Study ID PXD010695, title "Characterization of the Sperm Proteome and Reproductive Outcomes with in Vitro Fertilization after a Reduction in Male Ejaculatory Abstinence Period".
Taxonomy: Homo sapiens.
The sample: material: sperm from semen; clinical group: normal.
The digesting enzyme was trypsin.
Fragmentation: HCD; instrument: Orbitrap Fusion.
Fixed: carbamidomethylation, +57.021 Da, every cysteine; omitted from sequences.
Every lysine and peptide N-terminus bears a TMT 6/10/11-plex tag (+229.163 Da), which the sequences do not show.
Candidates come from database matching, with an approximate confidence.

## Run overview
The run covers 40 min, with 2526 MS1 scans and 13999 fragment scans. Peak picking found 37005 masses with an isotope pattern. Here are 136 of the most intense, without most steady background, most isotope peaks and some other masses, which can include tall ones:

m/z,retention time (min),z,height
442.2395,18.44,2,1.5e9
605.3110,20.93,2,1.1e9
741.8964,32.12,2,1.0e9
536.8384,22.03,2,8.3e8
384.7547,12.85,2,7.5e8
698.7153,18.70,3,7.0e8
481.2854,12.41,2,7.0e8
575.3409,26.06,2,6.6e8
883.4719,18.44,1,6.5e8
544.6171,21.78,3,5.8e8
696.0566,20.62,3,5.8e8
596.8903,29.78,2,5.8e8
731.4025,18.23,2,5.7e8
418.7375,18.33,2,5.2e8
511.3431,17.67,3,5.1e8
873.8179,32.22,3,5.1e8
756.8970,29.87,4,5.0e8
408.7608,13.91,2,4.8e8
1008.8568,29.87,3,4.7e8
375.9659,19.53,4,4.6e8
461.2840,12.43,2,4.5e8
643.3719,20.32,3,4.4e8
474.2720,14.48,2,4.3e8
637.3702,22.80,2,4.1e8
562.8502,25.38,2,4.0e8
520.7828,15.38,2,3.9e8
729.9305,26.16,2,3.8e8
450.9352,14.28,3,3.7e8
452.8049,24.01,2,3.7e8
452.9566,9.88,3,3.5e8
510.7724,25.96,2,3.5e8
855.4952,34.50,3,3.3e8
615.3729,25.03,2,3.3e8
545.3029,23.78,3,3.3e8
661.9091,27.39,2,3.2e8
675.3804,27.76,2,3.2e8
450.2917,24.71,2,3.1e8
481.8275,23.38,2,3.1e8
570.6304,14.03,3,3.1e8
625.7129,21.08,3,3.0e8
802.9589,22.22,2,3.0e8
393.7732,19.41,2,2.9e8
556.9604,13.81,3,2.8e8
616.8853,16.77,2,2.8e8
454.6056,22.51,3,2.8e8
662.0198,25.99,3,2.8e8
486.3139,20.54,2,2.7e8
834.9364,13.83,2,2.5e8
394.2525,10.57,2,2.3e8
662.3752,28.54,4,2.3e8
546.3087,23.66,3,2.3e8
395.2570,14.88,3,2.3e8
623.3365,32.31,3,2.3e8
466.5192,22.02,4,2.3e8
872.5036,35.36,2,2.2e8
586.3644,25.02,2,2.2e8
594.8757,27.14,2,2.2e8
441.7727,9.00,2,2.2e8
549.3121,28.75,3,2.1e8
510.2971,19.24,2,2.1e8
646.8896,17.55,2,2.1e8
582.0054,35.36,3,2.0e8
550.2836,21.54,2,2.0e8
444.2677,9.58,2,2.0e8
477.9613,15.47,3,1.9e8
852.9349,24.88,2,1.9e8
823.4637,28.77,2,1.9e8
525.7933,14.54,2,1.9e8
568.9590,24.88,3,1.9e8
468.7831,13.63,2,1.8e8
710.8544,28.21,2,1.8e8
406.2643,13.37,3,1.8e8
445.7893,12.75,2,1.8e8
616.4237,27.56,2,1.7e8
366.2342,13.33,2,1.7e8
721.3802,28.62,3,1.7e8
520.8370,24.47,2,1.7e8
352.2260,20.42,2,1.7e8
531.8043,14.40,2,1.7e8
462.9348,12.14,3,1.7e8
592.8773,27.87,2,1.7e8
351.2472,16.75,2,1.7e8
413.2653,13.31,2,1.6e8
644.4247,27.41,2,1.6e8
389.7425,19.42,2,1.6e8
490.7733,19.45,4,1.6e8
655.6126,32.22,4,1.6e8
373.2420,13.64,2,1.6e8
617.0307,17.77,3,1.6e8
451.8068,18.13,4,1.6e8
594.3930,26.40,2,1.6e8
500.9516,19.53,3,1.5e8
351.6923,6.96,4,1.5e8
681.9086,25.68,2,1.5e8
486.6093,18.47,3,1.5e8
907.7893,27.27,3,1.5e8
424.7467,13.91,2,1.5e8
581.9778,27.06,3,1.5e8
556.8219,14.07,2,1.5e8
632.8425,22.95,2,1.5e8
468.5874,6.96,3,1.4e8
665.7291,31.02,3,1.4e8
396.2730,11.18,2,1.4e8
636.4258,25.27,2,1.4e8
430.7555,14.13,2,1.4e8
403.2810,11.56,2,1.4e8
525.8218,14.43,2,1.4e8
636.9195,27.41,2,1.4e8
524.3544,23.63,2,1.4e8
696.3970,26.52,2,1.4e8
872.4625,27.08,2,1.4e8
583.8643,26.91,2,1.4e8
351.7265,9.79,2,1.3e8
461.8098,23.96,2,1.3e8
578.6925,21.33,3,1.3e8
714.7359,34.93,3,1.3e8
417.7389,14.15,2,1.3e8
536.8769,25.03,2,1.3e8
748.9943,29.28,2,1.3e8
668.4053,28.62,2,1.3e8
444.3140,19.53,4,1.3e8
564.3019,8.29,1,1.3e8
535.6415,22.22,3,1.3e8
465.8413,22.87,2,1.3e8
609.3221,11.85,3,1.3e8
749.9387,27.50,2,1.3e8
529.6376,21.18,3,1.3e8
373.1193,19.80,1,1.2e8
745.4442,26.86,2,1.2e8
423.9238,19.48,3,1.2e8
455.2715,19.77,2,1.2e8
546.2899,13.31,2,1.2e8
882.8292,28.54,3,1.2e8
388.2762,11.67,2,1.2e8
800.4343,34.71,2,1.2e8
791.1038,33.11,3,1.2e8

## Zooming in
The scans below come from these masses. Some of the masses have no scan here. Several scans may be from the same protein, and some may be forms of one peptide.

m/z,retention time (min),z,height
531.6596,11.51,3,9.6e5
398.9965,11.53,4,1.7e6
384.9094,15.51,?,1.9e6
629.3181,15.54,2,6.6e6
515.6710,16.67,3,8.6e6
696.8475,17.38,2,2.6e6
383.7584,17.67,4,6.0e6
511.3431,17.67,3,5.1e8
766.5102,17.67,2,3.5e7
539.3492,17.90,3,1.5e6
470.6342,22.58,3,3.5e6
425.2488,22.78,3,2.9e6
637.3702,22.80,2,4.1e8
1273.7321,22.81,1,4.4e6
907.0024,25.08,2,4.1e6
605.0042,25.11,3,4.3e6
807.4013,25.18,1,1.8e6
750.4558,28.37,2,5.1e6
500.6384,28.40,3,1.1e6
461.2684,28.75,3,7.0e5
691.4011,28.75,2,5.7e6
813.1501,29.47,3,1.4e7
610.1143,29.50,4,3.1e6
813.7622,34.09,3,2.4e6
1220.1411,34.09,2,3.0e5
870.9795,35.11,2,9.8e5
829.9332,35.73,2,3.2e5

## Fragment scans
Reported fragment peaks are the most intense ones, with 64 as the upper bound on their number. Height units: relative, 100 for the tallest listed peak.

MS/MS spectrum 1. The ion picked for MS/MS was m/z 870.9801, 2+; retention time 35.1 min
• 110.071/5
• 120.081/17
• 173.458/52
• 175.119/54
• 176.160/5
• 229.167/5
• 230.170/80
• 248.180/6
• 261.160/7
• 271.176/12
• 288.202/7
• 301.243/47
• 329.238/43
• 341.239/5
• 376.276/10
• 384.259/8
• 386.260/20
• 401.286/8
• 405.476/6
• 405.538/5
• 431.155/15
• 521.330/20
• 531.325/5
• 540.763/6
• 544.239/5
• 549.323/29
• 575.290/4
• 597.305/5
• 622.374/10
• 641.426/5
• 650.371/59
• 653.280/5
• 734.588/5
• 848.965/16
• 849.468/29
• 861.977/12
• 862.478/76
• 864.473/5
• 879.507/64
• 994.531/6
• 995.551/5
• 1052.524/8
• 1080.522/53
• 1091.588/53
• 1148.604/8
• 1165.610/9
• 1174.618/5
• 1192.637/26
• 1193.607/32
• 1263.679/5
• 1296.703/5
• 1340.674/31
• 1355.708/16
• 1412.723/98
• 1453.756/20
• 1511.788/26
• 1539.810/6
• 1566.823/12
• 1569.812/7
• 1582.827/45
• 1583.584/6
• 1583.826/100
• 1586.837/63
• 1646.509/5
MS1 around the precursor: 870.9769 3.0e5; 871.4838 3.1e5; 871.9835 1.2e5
Assignments: y1 at 175.119; y2 at 288.202; y3 at 401.286; y6 at 879.507; y7 at 994.531; y8 at 1091.588; y9 at 1192.637; y10 at 1355.708; y11 at 1412.723; b1 at 329.238; b2 at 386.260; b3 at 549.323; b4 at 650.371; b7 at 1080.522; b8 at 1193.607; b9 at 1340.674; b10 at 1453.756; y2-NH3 at 271.176; y3-NH3 at 384.259; y4-NH3 at 531.325; y9-H2O at 1174.618; a1 at 301.243; a3 at 521.330; a4 at 622.374; a7 at 1052.524; a8 at 1165.610; precursor-H2O^2+ at 861.977; int IF at 261.160; int PDW(diox) at 431.155; int PDW(diox)I at 544.239; imm F at 120.081; whole tag at 230.170
Assignment: VGYTPDW(diox)IFLLR
Confidence in the match: good
Source protein: Clathrin heavy chain 1 (CLTC, Q00610) (or a close relative)

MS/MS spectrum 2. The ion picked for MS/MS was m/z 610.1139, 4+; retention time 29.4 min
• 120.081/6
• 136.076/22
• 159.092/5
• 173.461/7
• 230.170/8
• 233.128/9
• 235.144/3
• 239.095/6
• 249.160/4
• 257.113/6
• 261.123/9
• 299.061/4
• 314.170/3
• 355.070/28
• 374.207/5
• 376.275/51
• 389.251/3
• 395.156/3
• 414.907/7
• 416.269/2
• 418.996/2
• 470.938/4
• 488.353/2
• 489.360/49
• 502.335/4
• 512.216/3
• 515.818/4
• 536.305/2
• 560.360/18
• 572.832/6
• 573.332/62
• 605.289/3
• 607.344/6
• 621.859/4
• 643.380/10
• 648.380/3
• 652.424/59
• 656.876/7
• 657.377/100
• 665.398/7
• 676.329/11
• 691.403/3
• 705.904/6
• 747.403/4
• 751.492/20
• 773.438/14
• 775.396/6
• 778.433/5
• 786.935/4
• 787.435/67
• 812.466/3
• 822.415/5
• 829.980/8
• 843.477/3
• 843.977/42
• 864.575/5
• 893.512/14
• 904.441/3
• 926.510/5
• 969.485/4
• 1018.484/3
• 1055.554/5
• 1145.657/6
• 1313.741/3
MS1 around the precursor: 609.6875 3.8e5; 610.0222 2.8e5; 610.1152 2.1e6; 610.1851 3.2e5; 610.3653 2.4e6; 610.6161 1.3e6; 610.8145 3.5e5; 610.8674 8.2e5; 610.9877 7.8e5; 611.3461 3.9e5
Assignments: y1 at 376.275; y2 at 489.360; y3 at 652.424; y4 at 751.492; y5 at 864.575; b2 at 416.269; b5^2+ at 515.818; b6 at 1145.657; b6^2+ at 573.332; b7^2+ at 621.859; b8 at 1313.741; b8^2+ at 657.377; b9^2+ at 705.904; b10^2+ at 787.435; b11^2+ at 843.977; b12^2+ at 893.512; b10-H2O^2+ at 778.433; int PY-CO at 233.128; int PY at 261.123; int PYL at 374.207; imm Y at 136.076; whole tag at 230.170
Assignment: SVQKEDPAPYLVYLK
Confidence in the match: firm
Source protein: Probable inactive serine protease 37 (PRSS37, A4D1T9)

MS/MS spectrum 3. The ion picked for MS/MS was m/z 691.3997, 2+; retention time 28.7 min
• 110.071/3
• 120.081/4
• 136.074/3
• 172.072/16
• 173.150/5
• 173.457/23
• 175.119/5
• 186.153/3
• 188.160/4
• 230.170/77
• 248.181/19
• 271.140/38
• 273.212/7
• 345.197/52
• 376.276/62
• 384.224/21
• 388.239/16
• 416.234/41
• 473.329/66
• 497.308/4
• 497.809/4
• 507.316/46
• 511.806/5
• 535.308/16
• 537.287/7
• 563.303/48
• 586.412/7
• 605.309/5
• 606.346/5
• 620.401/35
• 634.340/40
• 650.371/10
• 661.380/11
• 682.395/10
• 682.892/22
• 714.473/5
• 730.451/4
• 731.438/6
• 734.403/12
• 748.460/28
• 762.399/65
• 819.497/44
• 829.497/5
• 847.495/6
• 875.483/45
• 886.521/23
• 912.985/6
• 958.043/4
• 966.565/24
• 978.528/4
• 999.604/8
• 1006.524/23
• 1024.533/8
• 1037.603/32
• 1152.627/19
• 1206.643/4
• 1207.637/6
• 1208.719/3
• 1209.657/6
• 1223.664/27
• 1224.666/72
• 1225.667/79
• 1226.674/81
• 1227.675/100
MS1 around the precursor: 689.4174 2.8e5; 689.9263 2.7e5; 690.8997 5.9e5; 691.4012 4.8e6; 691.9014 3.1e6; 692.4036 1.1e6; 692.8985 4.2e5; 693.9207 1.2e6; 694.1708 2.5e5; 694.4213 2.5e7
Assignments: y1 at 376.276; y2 at 507.316; y3 at 620.401; y4 at 748.460; y5 at 819.497; y6 at 966.565; y7 at 1037.603; b1 at 345.197; b2 at 416.234; b3 at 563.303; b4 at 634.340; b5 at 762.399; b6 at 875.483; b7 at 1006.524; y4-H2O at 730.451; y4-NH3 at 731.438; a2 at 388.239; a3 at 535.308; a4 at 606.346; a5 at 734.403; a7 at 978.528; precursor-H2O^2+ at 682.395; precursor-NH3^2+ at 682.892; imm F at 120.081; whole tag at 230.170
Assignment: DAFAQLMK
Confidence in the match: firm
Source protein: Cilia- and flagella-associated protein 43 (CFAP43, Q8NDM7)

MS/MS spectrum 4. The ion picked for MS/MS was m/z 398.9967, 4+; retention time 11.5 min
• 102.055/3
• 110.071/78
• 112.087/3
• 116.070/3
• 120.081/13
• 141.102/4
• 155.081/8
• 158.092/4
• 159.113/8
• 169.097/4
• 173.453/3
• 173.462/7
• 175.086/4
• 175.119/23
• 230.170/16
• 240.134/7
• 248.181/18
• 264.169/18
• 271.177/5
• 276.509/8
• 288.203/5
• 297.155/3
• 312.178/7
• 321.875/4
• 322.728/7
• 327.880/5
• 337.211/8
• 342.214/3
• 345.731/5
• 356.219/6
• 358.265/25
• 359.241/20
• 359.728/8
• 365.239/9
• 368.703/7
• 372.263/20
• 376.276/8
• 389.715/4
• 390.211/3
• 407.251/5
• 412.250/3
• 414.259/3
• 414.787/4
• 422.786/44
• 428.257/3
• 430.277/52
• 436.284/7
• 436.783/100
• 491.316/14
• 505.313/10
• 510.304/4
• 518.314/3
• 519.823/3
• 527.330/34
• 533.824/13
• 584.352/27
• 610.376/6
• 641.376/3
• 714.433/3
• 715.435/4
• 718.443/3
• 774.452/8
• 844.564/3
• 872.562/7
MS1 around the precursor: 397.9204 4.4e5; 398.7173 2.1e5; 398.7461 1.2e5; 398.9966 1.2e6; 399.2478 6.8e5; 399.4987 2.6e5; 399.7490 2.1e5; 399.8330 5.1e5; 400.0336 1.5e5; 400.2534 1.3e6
Assignments: y1 at 175.119; y2 at 288.203; y3 at 359.241; y4 at 430.277; y5 at 527.330; y5^2+ at 264.169; y6 at 584.352; b2^2+ at 322.728; b3^2+ at 372.263; b4 at 872.562; b4^2+ at 436.783; b5^2+ at 505.313; b5^3+ at 337.211; b6^2+ at 533.824; b6^3+ at 356.219; b8^3+ at 412.250; y1-NH3 at 158.092; y2-NH3 at 271.177; y3-NH3 at 342.214; y5-NH3 at 510.304; a4 at 844.564; int PA-CO at 141.102; int GP at 155.081; int PA at 169.097; int PAA at 240.134; int GPAA at 297.155; imm E at 102.055; imm H at 110.071; imm R-NH3 at 112.087; whole tag at 230.170
Assignment: KGVEHGPAAIR
Confidence in the match: firm
Source protein: Arginase-2, mitochondrial (ARG2, P78540)

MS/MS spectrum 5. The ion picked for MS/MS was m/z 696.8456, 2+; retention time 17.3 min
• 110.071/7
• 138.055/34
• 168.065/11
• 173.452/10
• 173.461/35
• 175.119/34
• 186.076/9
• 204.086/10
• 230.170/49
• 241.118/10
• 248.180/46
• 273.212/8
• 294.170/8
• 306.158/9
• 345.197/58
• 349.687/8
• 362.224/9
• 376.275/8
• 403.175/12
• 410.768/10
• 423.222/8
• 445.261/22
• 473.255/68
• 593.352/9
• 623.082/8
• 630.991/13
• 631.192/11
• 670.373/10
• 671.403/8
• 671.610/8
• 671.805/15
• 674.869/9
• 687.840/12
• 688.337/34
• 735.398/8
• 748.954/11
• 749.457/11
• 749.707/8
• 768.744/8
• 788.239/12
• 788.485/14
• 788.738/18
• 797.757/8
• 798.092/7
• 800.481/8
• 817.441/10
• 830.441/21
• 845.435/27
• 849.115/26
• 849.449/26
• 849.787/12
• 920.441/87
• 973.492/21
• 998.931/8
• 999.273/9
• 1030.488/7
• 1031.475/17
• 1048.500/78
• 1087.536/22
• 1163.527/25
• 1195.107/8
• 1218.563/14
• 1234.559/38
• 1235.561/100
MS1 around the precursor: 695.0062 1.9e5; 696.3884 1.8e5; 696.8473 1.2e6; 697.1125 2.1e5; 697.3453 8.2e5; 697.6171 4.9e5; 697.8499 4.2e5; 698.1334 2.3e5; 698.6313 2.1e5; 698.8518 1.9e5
Assignments: y1 at 175.119; y2 at 306.158; y7 at 920.441; y8 at 1048.500; b1 at 345.197; b2 at 473.255; b5 at 845.435; b6 at 973.492; b7 at 1087.536; y3-NH3 at 403.175; y8-NH3 at 1031.475; a2 at 445.261; a5 at 817.441; precursor-H2O^2+ at 687.840; precursor-NH3^2+ at 688.337; whole tag at 230.170
Assignment: DQPQFQNMR
Confidence in the match: firm
Source protein: UV excision repair protein RAD23 homolog A (RAD23A, P54725)

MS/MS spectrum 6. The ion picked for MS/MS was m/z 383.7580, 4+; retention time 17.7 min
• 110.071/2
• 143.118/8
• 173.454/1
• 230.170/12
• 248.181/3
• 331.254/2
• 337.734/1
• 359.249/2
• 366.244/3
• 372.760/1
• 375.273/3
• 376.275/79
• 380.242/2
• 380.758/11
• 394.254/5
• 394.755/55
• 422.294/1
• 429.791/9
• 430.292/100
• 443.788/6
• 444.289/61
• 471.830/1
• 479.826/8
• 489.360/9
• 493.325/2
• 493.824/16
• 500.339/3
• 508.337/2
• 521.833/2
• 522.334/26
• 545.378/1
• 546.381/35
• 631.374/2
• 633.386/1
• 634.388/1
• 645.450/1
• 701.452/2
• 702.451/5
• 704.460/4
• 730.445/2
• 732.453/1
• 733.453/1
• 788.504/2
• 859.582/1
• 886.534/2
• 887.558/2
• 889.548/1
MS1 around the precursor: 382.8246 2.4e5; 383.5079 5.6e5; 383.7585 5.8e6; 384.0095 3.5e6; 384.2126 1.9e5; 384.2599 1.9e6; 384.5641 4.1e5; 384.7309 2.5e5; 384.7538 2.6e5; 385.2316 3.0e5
Assignments: y1 at 376.275; y2 at 489.360; y3 at 546.381; y4 at 645.450; y5^2+ at 372.760; b2^2+ at 337.734; b3^2+ at 366.244; b4 at 788.504; b4^2+ at 394.755; b5^2+ at 444.289; b6^2+ at 493.824; b7^2+ at 522.334; y1-NH3 at 359.249; whole tag at 230.170
Assignment: SKGGVVGIK
Confidence in the match: firm
Source protein: Fructose-bisphosphate aldolase A (ALDOA, P04075)

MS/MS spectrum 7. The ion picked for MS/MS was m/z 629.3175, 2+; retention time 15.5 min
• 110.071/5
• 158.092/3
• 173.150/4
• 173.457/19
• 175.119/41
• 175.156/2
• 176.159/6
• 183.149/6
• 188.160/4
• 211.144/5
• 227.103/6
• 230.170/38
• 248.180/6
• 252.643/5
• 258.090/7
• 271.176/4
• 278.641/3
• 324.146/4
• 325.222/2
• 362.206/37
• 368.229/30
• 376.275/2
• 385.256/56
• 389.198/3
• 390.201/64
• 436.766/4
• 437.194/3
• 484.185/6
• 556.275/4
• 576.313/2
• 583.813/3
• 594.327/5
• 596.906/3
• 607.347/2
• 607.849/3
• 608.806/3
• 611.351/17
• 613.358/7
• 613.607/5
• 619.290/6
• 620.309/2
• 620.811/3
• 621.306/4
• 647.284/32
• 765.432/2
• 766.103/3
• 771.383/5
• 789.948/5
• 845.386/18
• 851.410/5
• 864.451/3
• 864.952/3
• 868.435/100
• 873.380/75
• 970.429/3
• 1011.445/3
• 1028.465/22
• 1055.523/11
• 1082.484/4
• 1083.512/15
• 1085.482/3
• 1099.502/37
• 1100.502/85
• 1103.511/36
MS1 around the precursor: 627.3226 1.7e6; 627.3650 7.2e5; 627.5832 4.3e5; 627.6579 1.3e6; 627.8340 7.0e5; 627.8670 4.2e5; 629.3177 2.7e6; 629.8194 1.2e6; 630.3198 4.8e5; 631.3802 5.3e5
Assignments: y1 at 175.119; y3 at 385.256; y5 at 611.351; y6 at 771.383; y7 at 868.435; b1 at 390.201; b3 at 647.284; b5 at 873.380; b6 at 970.429; b7 at 1083.512; y1-NH3 at 158.092; y2-NH3 at 271.176; y3-NH3 at 368.229; y5-NH3 at 594.327; y7-NH3 at 851.410; a1 at 362.206; a3 at 619.290; a5 at 845.386; a7 at 1055.523; precursor-H2O^2+ at 620.309; int PL-CO at 183.149; int PL at 211.144; int PE at 227.103; int PC at 258.090; int PCPE at 484.185; whole tag at 230.170; precursor-H2O^2+ M+1 at 620.811
Assignment: CPCPEPLR
Confidence in the match: firm
Source protein: Ubiquitin-conjugating enzyme E2 Z (UBE2Z, Q9H832)

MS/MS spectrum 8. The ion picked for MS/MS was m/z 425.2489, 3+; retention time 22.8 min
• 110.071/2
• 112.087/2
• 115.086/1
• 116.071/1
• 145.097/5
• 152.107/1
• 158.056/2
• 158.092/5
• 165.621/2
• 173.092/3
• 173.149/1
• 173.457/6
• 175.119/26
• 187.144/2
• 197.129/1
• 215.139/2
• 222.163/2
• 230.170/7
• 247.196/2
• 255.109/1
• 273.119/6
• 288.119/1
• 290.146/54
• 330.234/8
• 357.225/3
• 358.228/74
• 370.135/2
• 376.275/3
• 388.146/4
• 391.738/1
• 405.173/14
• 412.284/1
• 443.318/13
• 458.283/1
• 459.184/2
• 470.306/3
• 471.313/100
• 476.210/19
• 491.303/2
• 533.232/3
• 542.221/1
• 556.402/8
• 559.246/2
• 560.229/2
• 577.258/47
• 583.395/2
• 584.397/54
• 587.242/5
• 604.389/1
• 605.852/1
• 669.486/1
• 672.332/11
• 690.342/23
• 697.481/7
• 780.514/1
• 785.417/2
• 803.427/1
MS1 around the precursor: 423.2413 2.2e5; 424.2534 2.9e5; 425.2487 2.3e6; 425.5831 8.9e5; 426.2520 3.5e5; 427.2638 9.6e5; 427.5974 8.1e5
Assignments: y1 at 175.119; y2 at 290.146; y3 at 405.173; y4 at 476.210; y5 at 577.258; y6 at 690.342; y7 at 803.427; b1 at 358.228; b2 at 471.313; b3 at 584.397; b4 at 697.481; y1-NH3 at 158.092; y2-NH3 at 273.119; y3-NH3 at 388.146; y4-NH3 at 459.184; y5-H2O at 559.246; y5-NH3 at 560.229; y6-H2O at 672.332; y7-H2O at 785.417; b5-H2O at 780.514; a1 at 330.234; a2 at 443.318; a3 at 556.402; a4 at 669.486; int TA-CO at 145.097; int TA at 173.092; int LT-CO at 187.144; int LT-H2O at 197.129; int LT at 215.139; int TAD at 288.119; imm R-NH3 at 112.087; whole tag at 230.170
Assignment: QLLLTADDR
Confidence in the match: firm
Source protein: Fructose-bisphosphate aldolase A (ALDOA, P04075)

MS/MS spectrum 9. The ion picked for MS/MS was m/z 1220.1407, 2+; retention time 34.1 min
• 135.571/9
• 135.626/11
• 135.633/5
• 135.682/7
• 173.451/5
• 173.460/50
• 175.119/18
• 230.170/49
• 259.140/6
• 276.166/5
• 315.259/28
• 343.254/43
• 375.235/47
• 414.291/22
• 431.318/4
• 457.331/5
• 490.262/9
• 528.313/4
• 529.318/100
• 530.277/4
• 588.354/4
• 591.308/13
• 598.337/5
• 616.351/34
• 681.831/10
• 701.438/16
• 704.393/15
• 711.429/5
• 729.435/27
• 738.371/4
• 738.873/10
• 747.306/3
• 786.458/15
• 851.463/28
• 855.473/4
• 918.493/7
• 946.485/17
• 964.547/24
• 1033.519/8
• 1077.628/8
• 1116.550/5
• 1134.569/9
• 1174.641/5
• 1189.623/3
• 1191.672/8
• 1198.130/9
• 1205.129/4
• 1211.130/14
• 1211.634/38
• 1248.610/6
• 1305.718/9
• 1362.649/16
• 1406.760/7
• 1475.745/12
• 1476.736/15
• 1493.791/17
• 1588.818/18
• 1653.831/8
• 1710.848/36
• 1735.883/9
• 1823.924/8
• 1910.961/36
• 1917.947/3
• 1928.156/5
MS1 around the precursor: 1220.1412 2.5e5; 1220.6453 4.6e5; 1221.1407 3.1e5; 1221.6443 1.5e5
Assignments: y1 at 175.119; y2 at 276.166; y3 at 375.235; y4 at 490.262; y5 at 591.308; y6 at 704.393; y7 at 851.463; y8 at 964.547; y9 at 1077.628; y10 at 1191.672; y11 at 1305.718; y12 at 1406.760; y13 at 1493.791; y14 at 1653.831; y15 at 1710.848; y16 at 1823.924; y17 at 1910.961; b1 at 343.254; b2 at 414.291; b3 at 529.318; b4 at 616.351; b5 at 729.435; b6 at 786.458; b7 at 946.485; b8 at 1033.519; b9 at 1134.569; b10 at 1248.610; b11 at 1362.649; b12 at 1475.745; b13 at 1588.818; b14 at 1735.883; y2-NH3 at 259.140; y10-NH3 at 1174.641; b4-H2O at 598.337; b5-H2O at 711.429; b9-H2O at 1116.550; a1 at 315.259; a4 at 588.354; a5 at 701.438; a7 at 918.493; precursor-H2O^2+ at 1211.130; precursor-NH3^2+ at 1211.634; whole tag at 230.170; b12 M+1 at 1476.736
Assignment: IADSIGCSTNNILFLTDVTR
Confidence in the match: firm
Source protein: Enolase-phosphatase E1 (ENOPH1, Q9UHY7)

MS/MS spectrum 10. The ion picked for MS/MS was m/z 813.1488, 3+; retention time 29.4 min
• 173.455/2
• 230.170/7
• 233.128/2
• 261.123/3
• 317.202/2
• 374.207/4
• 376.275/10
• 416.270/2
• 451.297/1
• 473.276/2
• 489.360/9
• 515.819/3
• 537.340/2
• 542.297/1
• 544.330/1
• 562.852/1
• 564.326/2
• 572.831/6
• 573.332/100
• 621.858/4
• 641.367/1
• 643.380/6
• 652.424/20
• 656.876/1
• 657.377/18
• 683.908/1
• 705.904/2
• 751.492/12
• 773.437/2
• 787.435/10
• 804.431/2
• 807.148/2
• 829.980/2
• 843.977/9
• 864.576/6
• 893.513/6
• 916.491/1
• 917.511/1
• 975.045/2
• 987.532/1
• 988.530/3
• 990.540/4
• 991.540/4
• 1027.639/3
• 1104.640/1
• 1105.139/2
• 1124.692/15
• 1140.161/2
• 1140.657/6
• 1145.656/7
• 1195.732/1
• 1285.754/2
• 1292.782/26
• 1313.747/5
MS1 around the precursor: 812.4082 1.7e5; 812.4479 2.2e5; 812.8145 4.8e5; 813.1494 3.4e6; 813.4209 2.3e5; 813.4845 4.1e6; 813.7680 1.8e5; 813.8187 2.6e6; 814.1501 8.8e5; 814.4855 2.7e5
Same neutral mass as scan 2, in a different charge state and at about the same time. The peaks in common include that scan's b10^2+, b11^2+, b12^2+, y1, y2, y3, y4 and y5.
Assignments: y1 at 376.275; y2 at 489.360; y3 at 652.424; y4 at 751.492; y5 at 864.576; y6 at 1027.639; y7 at 1124.692; y7^2+ at 562.852; y8 at 1195.732; y9 at 1292.782; b1 at 317.202; b2 at 416.270; b3 at 544.330; b4^2+ at 451.297; b5^2+ at 515.819; b6 at 1145.656; b6^2+ at 573.332; b7^2+ at 621.858; b8 at 1313.747; b8^2+ at 657.377; b9^2+ at 705.904; b10^2+ at 787.435; b11^2+ at 843.977; b12^2+ at 893.513; b13^2+ at 975.045; b6-H2O^2+ at 564.326; a8 at 1285.754; precursor-H2O^3+ at 807.148; int PY-CO at 233.128; int PY at 261.123; int PYL at 374.207; int PYLV at 473.276; int PAPYL at 542.297; int PAPYLV at 641.367; whole tag at 230.170
Assignment: SVQKEDPAPYLVYLK
Confidence in the match: firm
Source protein: Probable inactive serine protease 37 (PRSS37, A4D1T9)

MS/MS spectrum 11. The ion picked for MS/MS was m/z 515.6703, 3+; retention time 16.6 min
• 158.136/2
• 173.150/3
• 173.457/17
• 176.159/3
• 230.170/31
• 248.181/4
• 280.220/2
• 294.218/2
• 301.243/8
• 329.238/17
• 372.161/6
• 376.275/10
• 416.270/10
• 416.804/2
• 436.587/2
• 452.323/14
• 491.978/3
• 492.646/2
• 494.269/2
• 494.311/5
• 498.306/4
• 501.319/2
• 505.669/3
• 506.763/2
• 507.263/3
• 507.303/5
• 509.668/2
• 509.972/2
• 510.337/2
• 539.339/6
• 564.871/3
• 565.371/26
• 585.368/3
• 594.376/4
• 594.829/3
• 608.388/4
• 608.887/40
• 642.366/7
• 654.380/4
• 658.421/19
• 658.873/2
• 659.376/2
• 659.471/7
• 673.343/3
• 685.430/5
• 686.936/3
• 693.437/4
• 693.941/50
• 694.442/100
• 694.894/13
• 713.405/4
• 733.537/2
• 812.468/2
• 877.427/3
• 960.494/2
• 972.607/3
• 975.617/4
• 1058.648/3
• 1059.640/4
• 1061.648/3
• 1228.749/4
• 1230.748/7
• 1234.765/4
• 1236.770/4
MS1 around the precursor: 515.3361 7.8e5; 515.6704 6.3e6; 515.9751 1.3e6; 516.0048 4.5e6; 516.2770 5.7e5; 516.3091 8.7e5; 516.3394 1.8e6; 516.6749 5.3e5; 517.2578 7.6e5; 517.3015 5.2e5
Assignments: y1 at 376.275; y2 at 733.537; y3^2+ at 416.804; y4^2+ at 452.323; y6^2+ at 565.371; y7^2+ at 608.887; b1 at 329.238; b2 at 416.270; b4 at 642.366; b5 at 713.405; b6 at 812.468; b7^2+ at 585.368; a1 at 301.243; precursor-H2O^3+ at 509.668; whole tag at 230.170
Assignment: VSPEAVKK
Confidence in the match: firm
Source protein: Protein phosphatase 1A (PPM1A, P35813)

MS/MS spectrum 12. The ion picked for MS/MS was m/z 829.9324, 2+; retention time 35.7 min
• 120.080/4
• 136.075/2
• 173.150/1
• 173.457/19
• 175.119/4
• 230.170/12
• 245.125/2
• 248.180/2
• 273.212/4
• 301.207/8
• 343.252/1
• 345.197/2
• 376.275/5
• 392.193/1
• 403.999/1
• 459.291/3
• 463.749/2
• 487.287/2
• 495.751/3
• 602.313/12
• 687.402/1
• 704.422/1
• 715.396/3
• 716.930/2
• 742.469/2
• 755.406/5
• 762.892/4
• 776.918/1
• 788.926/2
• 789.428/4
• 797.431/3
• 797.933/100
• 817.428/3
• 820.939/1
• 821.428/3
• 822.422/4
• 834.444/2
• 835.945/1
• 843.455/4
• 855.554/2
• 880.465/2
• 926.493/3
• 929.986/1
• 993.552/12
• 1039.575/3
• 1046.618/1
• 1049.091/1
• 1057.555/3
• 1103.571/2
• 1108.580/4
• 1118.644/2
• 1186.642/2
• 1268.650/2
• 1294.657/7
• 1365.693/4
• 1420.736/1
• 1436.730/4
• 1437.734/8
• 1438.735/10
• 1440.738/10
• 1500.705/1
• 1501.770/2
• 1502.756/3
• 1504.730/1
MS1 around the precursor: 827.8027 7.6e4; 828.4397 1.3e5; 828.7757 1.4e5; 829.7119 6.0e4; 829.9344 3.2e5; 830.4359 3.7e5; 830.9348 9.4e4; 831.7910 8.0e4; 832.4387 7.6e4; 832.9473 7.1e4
Assignments: y1 at 175.119; y8 at 1057.555; b1 at 301.207; b2 at 487.287; b3 at 602.313; b4 at 715.396; b5 at 843.455; b7 at 1103.571; y2-NH3 at 245.125; y3-NH3 at 392.193; y7-CH4SO at 880.465; y8-CH4SO at 993.552; y9-CH4SO at 1108.580; y10-CH4SO at 1294.657; b6-CH4SO at 926.493; b7-CH4SO at 1039.575; b8-CH4SO at 1186.642; b10-CH4SO at 1420.736; a1 at 273.212; a2 at 459.291; a4 at 687.402; precursor-CH4SO^2+ at 797.933; imm F at 120.080; whole tag at 230.170
Assignment: AWDIQM(ox)LFFSR
Confidence in the match: firm
Source protein: Cilia- and flagella-associated protein 43 (CFAP43, Q8NDM7)

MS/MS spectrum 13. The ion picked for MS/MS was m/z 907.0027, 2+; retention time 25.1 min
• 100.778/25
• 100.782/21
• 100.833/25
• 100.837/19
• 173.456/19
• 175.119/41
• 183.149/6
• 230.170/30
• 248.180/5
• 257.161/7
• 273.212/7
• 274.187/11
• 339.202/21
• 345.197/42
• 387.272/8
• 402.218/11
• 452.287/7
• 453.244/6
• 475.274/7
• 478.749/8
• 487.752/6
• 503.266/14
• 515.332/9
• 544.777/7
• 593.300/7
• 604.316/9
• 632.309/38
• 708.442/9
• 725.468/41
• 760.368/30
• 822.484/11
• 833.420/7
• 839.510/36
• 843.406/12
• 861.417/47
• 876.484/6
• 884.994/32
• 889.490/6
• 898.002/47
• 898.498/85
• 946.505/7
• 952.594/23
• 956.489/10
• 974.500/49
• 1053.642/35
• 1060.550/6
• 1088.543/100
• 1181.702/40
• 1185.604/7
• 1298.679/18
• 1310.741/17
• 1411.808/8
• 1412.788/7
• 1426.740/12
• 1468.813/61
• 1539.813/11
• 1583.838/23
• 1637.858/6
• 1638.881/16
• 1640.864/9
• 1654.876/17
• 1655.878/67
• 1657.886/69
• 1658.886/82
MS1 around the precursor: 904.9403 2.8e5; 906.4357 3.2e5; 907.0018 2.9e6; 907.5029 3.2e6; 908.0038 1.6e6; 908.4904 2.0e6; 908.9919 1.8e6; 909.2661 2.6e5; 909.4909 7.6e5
Assignments: y1 at 175.119; y2 at 274.187; y3 at 387.272; y4 at 515.332; y6 at 725.468; y7 at 839.510; y8 at 952.594; y9 at 1053.642; y10 at 1181.702; y11 at 1310.741; y13 at 1468.813; b1 at 345.197; b2 at 402.218; b3 at 503.266; b4 at 632.309; b5 at 760.368; b6 at 861.417; b7 at 974.500; b8 at 1088.543; b9 at 1185.604; b10 at 1298.679; b11 at 1426.740; b12 at 1539.813; b13 at 1638.881; y2-NH3 at 257.161; y6-NH3 at 708.442; y7-NH3 at 822.484; b6-H2O at 843.406; b7-H2O at 956.489; a3 at 475.274; a4 at 604.316; a6 at 833.420; a7 at 946.505; a8 at 1060.550; precursor-H2O^2+ at 898.002; precursor-NH3^2+ at 898.498; int PIQ at 339.202; int PIQI at 452.287; int NPIQ at 453.244; whole tag at 230.170
Assignment: DGTEQTINPIQIVR
Confidence in the match: firm
Source protein: Probable inactive serine protease 37 (PRSS37, A4D1T9)

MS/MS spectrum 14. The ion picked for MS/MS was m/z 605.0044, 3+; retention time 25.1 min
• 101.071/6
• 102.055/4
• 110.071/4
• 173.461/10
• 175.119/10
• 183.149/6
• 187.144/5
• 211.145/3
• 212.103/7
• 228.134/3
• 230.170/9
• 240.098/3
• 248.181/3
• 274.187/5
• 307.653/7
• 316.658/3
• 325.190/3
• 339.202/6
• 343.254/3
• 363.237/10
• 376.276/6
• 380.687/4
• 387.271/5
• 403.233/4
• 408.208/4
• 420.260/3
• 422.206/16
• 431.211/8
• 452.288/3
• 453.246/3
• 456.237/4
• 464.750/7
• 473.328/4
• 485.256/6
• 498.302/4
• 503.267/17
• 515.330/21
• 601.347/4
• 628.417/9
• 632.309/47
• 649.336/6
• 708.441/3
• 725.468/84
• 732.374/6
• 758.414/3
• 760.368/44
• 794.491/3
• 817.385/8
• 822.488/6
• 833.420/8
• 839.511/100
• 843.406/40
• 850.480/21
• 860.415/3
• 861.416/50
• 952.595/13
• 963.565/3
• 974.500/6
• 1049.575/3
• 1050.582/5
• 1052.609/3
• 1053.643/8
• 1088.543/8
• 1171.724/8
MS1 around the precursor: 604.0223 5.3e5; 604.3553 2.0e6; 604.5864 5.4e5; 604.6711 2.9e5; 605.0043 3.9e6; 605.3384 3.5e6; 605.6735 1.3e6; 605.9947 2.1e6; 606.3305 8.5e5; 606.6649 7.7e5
Same neutral mass as scan 13, in a different charge state and at about the same time. The peaks in common include that scan's y1, y2, y3, y4, y6, y7, y8 and y9.
Assignments: y1 at 175.119; y2 at 274.187; y3 at 387.271; y4 at 515.330; y5 at 628.417; y6 at 725.468; y6^2+ at 363.237; y7 at 839.511; y7^2+ at 420.260; y8 at 952.595; y9 at 1053.643; b3 at 503.267; b4 at 632.309; b5 at 760.368; b6 at 861.416; b7 at 974.500; b8 at 1088.543; y4-NH3 at 498.302; y6-NH3 at 708.441; y7-NH3 at 822.488; b3-H2O at 485.256; b6-H2O at 843.406; a5 at 732.374; a6 at 833.420; int PI-CO at 183.149; int PI at 211.145; int NP at 212.103; int IN at 228.134; int INP at 325.190; int PIQ at 339.202; int PIQI at 452.288; int NPIQ at 453.246; imm Q at 101.071; imm E at 102.055; whole tag at 230.170
Assignment: DGTEQTINPIQIVR
Confidence in the match: firm
Source protein: Probable inactive serine protease 37 (PRSS37, A4D1T9)

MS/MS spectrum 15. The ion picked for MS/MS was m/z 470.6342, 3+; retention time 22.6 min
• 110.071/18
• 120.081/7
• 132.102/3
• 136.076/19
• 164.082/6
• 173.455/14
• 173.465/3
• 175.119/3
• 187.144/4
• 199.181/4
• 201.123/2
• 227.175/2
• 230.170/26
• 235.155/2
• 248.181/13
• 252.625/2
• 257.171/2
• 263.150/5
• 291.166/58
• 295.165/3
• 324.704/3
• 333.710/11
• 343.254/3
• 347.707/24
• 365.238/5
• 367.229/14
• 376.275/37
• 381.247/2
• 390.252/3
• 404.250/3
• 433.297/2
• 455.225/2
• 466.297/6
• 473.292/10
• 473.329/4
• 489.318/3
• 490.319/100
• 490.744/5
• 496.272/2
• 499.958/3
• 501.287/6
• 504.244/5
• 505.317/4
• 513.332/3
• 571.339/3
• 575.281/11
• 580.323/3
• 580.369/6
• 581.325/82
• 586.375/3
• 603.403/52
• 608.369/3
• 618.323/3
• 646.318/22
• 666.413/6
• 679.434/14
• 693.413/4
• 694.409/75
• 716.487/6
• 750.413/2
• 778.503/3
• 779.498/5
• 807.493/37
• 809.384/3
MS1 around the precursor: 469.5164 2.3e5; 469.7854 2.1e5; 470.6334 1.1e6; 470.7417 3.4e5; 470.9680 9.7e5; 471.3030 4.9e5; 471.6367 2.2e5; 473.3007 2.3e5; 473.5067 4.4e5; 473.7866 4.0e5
Assignments: y1 at 376.275; y2 at 490.319; y3 at 603.403; y4 at 716.487; b1 at 367.229; b2 at 466.297; b3 at 581.325; b3^2+ at 291.166; b4 at 694.409; b4^2+ at 347.707; b5 at 807.493; b5^2+ at 404.250; y2-NH3 at 473.292; y3-NH3 at 586.375; y7-H2O^2+ at 513.332; a4 at 666.413; a5 at 779.498; int LL-CO at 199.181; int LL at 227.175; imm H at 110.071; whole tag at 230.170
Assignment: HVDLLINK
Confidence in the match: firm
Source protein: Sterol carrier protein 2 (SCP2, P22307)

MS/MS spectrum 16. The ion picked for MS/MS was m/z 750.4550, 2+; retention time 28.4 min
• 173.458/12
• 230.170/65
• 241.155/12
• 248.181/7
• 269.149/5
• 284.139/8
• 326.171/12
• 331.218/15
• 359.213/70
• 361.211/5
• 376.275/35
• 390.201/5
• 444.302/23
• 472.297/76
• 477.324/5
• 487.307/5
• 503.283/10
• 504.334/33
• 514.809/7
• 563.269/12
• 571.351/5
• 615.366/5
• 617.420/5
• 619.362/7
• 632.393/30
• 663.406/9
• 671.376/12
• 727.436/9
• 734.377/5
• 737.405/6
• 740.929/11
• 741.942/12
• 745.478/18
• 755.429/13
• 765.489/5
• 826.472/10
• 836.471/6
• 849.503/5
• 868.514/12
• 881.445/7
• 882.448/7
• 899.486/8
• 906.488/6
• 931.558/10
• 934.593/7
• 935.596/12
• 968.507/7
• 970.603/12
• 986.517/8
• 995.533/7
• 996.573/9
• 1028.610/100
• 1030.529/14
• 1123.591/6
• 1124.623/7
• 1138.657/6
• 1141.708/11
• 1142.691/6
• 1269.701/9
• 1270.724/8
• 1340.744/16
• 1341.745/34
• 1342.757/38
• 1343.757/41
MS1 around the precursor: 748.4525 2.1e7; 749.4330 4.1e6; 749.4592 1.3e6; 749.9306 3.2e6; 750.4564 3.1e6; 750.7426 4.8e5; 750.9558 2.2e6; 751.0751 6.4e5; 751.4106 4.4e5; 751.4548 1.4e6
Assignments: y1 at 376.275; y2 at 504.334; y3 at 632.393; y4 at 745.478; y5 at 931.558; y6 at 1028.610; y6^2+ at 514.809; y7^2+ at 571.351; b1 at 359.213; b2 at 472.297; b4 at 755.429; b5 at 868.514; b6 at 996.573; b7 at 1124.623; y2-NH3 at 487.307; y3-NH3 at 615.366; a1 at 331.218; a2 at 444.302; a4 at 727.436; precursor-NH3^2+ at 741.942; int PW at 284.139; whole tag at 230.170
Assignment: EIPWIQQK
Confidence in the match: firm
Source protein: Cilia- and flagella-associated protein 43 (CFAP43, Q8NDM7)

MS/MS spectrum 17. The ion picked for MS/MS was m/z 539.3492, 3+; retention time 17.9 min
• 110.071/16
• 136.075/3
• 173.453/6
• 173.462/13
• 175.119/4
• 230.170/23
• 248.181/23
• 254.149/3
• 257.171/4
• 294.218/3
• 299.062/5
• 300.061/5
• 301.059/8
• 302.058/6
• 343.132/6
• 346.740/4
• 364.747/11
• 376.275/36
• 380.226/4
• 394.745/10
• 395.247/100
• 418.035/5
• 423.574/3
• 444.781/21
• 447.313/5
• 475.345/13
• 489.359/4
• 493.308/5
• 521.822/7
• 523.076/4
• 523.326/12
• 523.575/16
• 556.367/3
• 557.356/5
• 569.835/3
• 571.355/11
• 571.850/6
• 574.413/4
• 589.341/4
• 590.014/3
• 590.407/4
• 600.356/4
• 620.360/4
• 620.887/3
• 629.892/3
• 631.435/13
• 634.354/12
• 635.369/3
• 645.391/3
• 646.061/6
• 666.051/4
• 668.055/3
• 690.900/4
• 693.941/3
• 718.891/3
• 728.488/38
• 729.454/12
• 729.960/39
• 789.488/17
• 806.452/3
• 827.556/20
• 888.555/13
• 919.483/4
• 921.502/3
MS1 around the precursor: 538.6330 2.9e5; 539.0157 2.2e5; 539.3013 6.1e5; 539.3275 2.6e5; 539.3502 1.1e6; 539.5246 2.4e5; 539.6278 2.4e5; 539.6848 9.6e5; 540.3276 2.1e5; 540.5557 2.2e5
Assignments: y1 at 376.275; y2 at 475.345; y3 at 574.413; y4 at 631.435; y5 at 728.488; y5^2+ at 364.747; y6 at 827.556; b1^2+ at 294.218; b3 at 789.488; b3^2+ at 395.247; b4 at 888.555; b4^2+ at 444.781; b5^2+ at 493.308; b6^2+ at 521.822; b7^2+ at 571.355; b8^2+ at 620.887; int VPG at 254.149; whole tag at 230.170
Assignment: KSDVPGVVK
Confidence in the match: firm
Source protein: Isoform 2 of 5'-AMP-activated protein kinase catalytic subunit alpha-1 (PRKAA1, Q13131-2)

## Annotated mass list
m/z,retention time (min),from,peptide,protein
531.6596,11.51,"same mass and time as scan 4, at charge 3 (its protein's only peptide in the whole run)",KGVEHGPAAIR,ARG2 (rests on one peptide)
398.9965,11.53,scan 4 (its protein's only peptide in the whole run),KGVEHGPAAIR,ARG2 (rests on one peptide)
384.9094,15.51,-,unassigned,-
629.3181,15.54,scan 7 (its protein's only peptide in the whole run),CPCPEPLR,UBE2Z (rests on one peptide)
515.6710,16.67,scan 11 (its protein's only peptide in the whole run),VSPEAVKK,PPM1A (rests on one peptide)
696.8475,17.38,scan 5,DQPQFQNMR,RAD23A
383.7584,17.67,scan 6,SKGGVVGIK,ALDOA
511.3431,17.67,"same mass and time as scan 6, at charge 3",SKGGVVGIK,ALDOA
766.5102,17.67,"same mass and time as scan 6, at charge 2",SKGGVVGIK,ALDOA
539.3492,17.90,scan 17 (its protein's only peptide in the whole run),KSDVPGVVK,PRKAA1 (rests on one peptide)
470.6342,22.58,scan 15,HVDLLINK,SCP2
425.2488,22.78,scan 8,QLLLTADDR,ALDOA
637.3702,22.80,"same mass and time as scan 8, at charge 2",QLLLTADDR,ALDOA
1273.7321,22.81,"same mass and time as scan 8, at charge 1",QLLLTADDR,ALDOA
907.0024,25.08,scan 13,DGTEQTINPIQIVR,PRSS37
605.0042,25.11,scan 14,DGTEQTINPIQIVR,PRSS37
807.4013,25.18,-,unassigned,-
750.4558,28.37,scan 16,EIPWIQQK,CFAP43
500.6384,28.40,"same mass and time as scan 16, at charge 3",EIPWIQQK,CFAP43
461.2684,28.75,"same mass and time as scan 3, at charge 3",DAFAQLMK,CFAP43
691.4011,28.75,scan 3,DAFAQLMK,CFAP43
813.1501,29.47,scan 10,SVQKEDPAPYLVYLK,PRSS37
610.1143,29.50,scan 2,SVQKEDPAPYLVYLK,PRSS37
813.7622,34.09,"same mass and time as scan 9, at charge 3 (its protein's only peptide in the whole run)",IADSIGCSTNNILFLTDVTR,ENOPH1 (rests on one peptide)
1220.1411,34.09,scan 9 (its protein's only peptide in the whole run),IADSIGCSTNNILFLTDVTR,ENOPH1 (rests on one peptide)
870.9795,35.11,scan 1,VGYTPDW(diox)IFLLR,CLTC (or a close relative)
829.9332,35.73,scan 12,AWDIQM(ox)LFFSR,CFAP43

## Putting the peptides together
- Scans 2, 10, 13 and 14: 2 peptides of Probable inactive serine protease 37 (PRSS37, A4D1T9). These scans cover residues 20-34 and 74-87 of its 235 residues.
- Scans 3, 12 and 16: 3 peptides of Cilia- and flagella-associated protein 43 (CFAP43, Q8NDM7). These scans cover residues 784-791, 1343-1350 and 1518-1528 of its 1665 residues.
- Scans 6 and 8: 2 peptides of Fructose-bisphosphate aldolase A (ALDOA, P04075). These scans cover residues 61-69 and 100-108 of its 364 residues.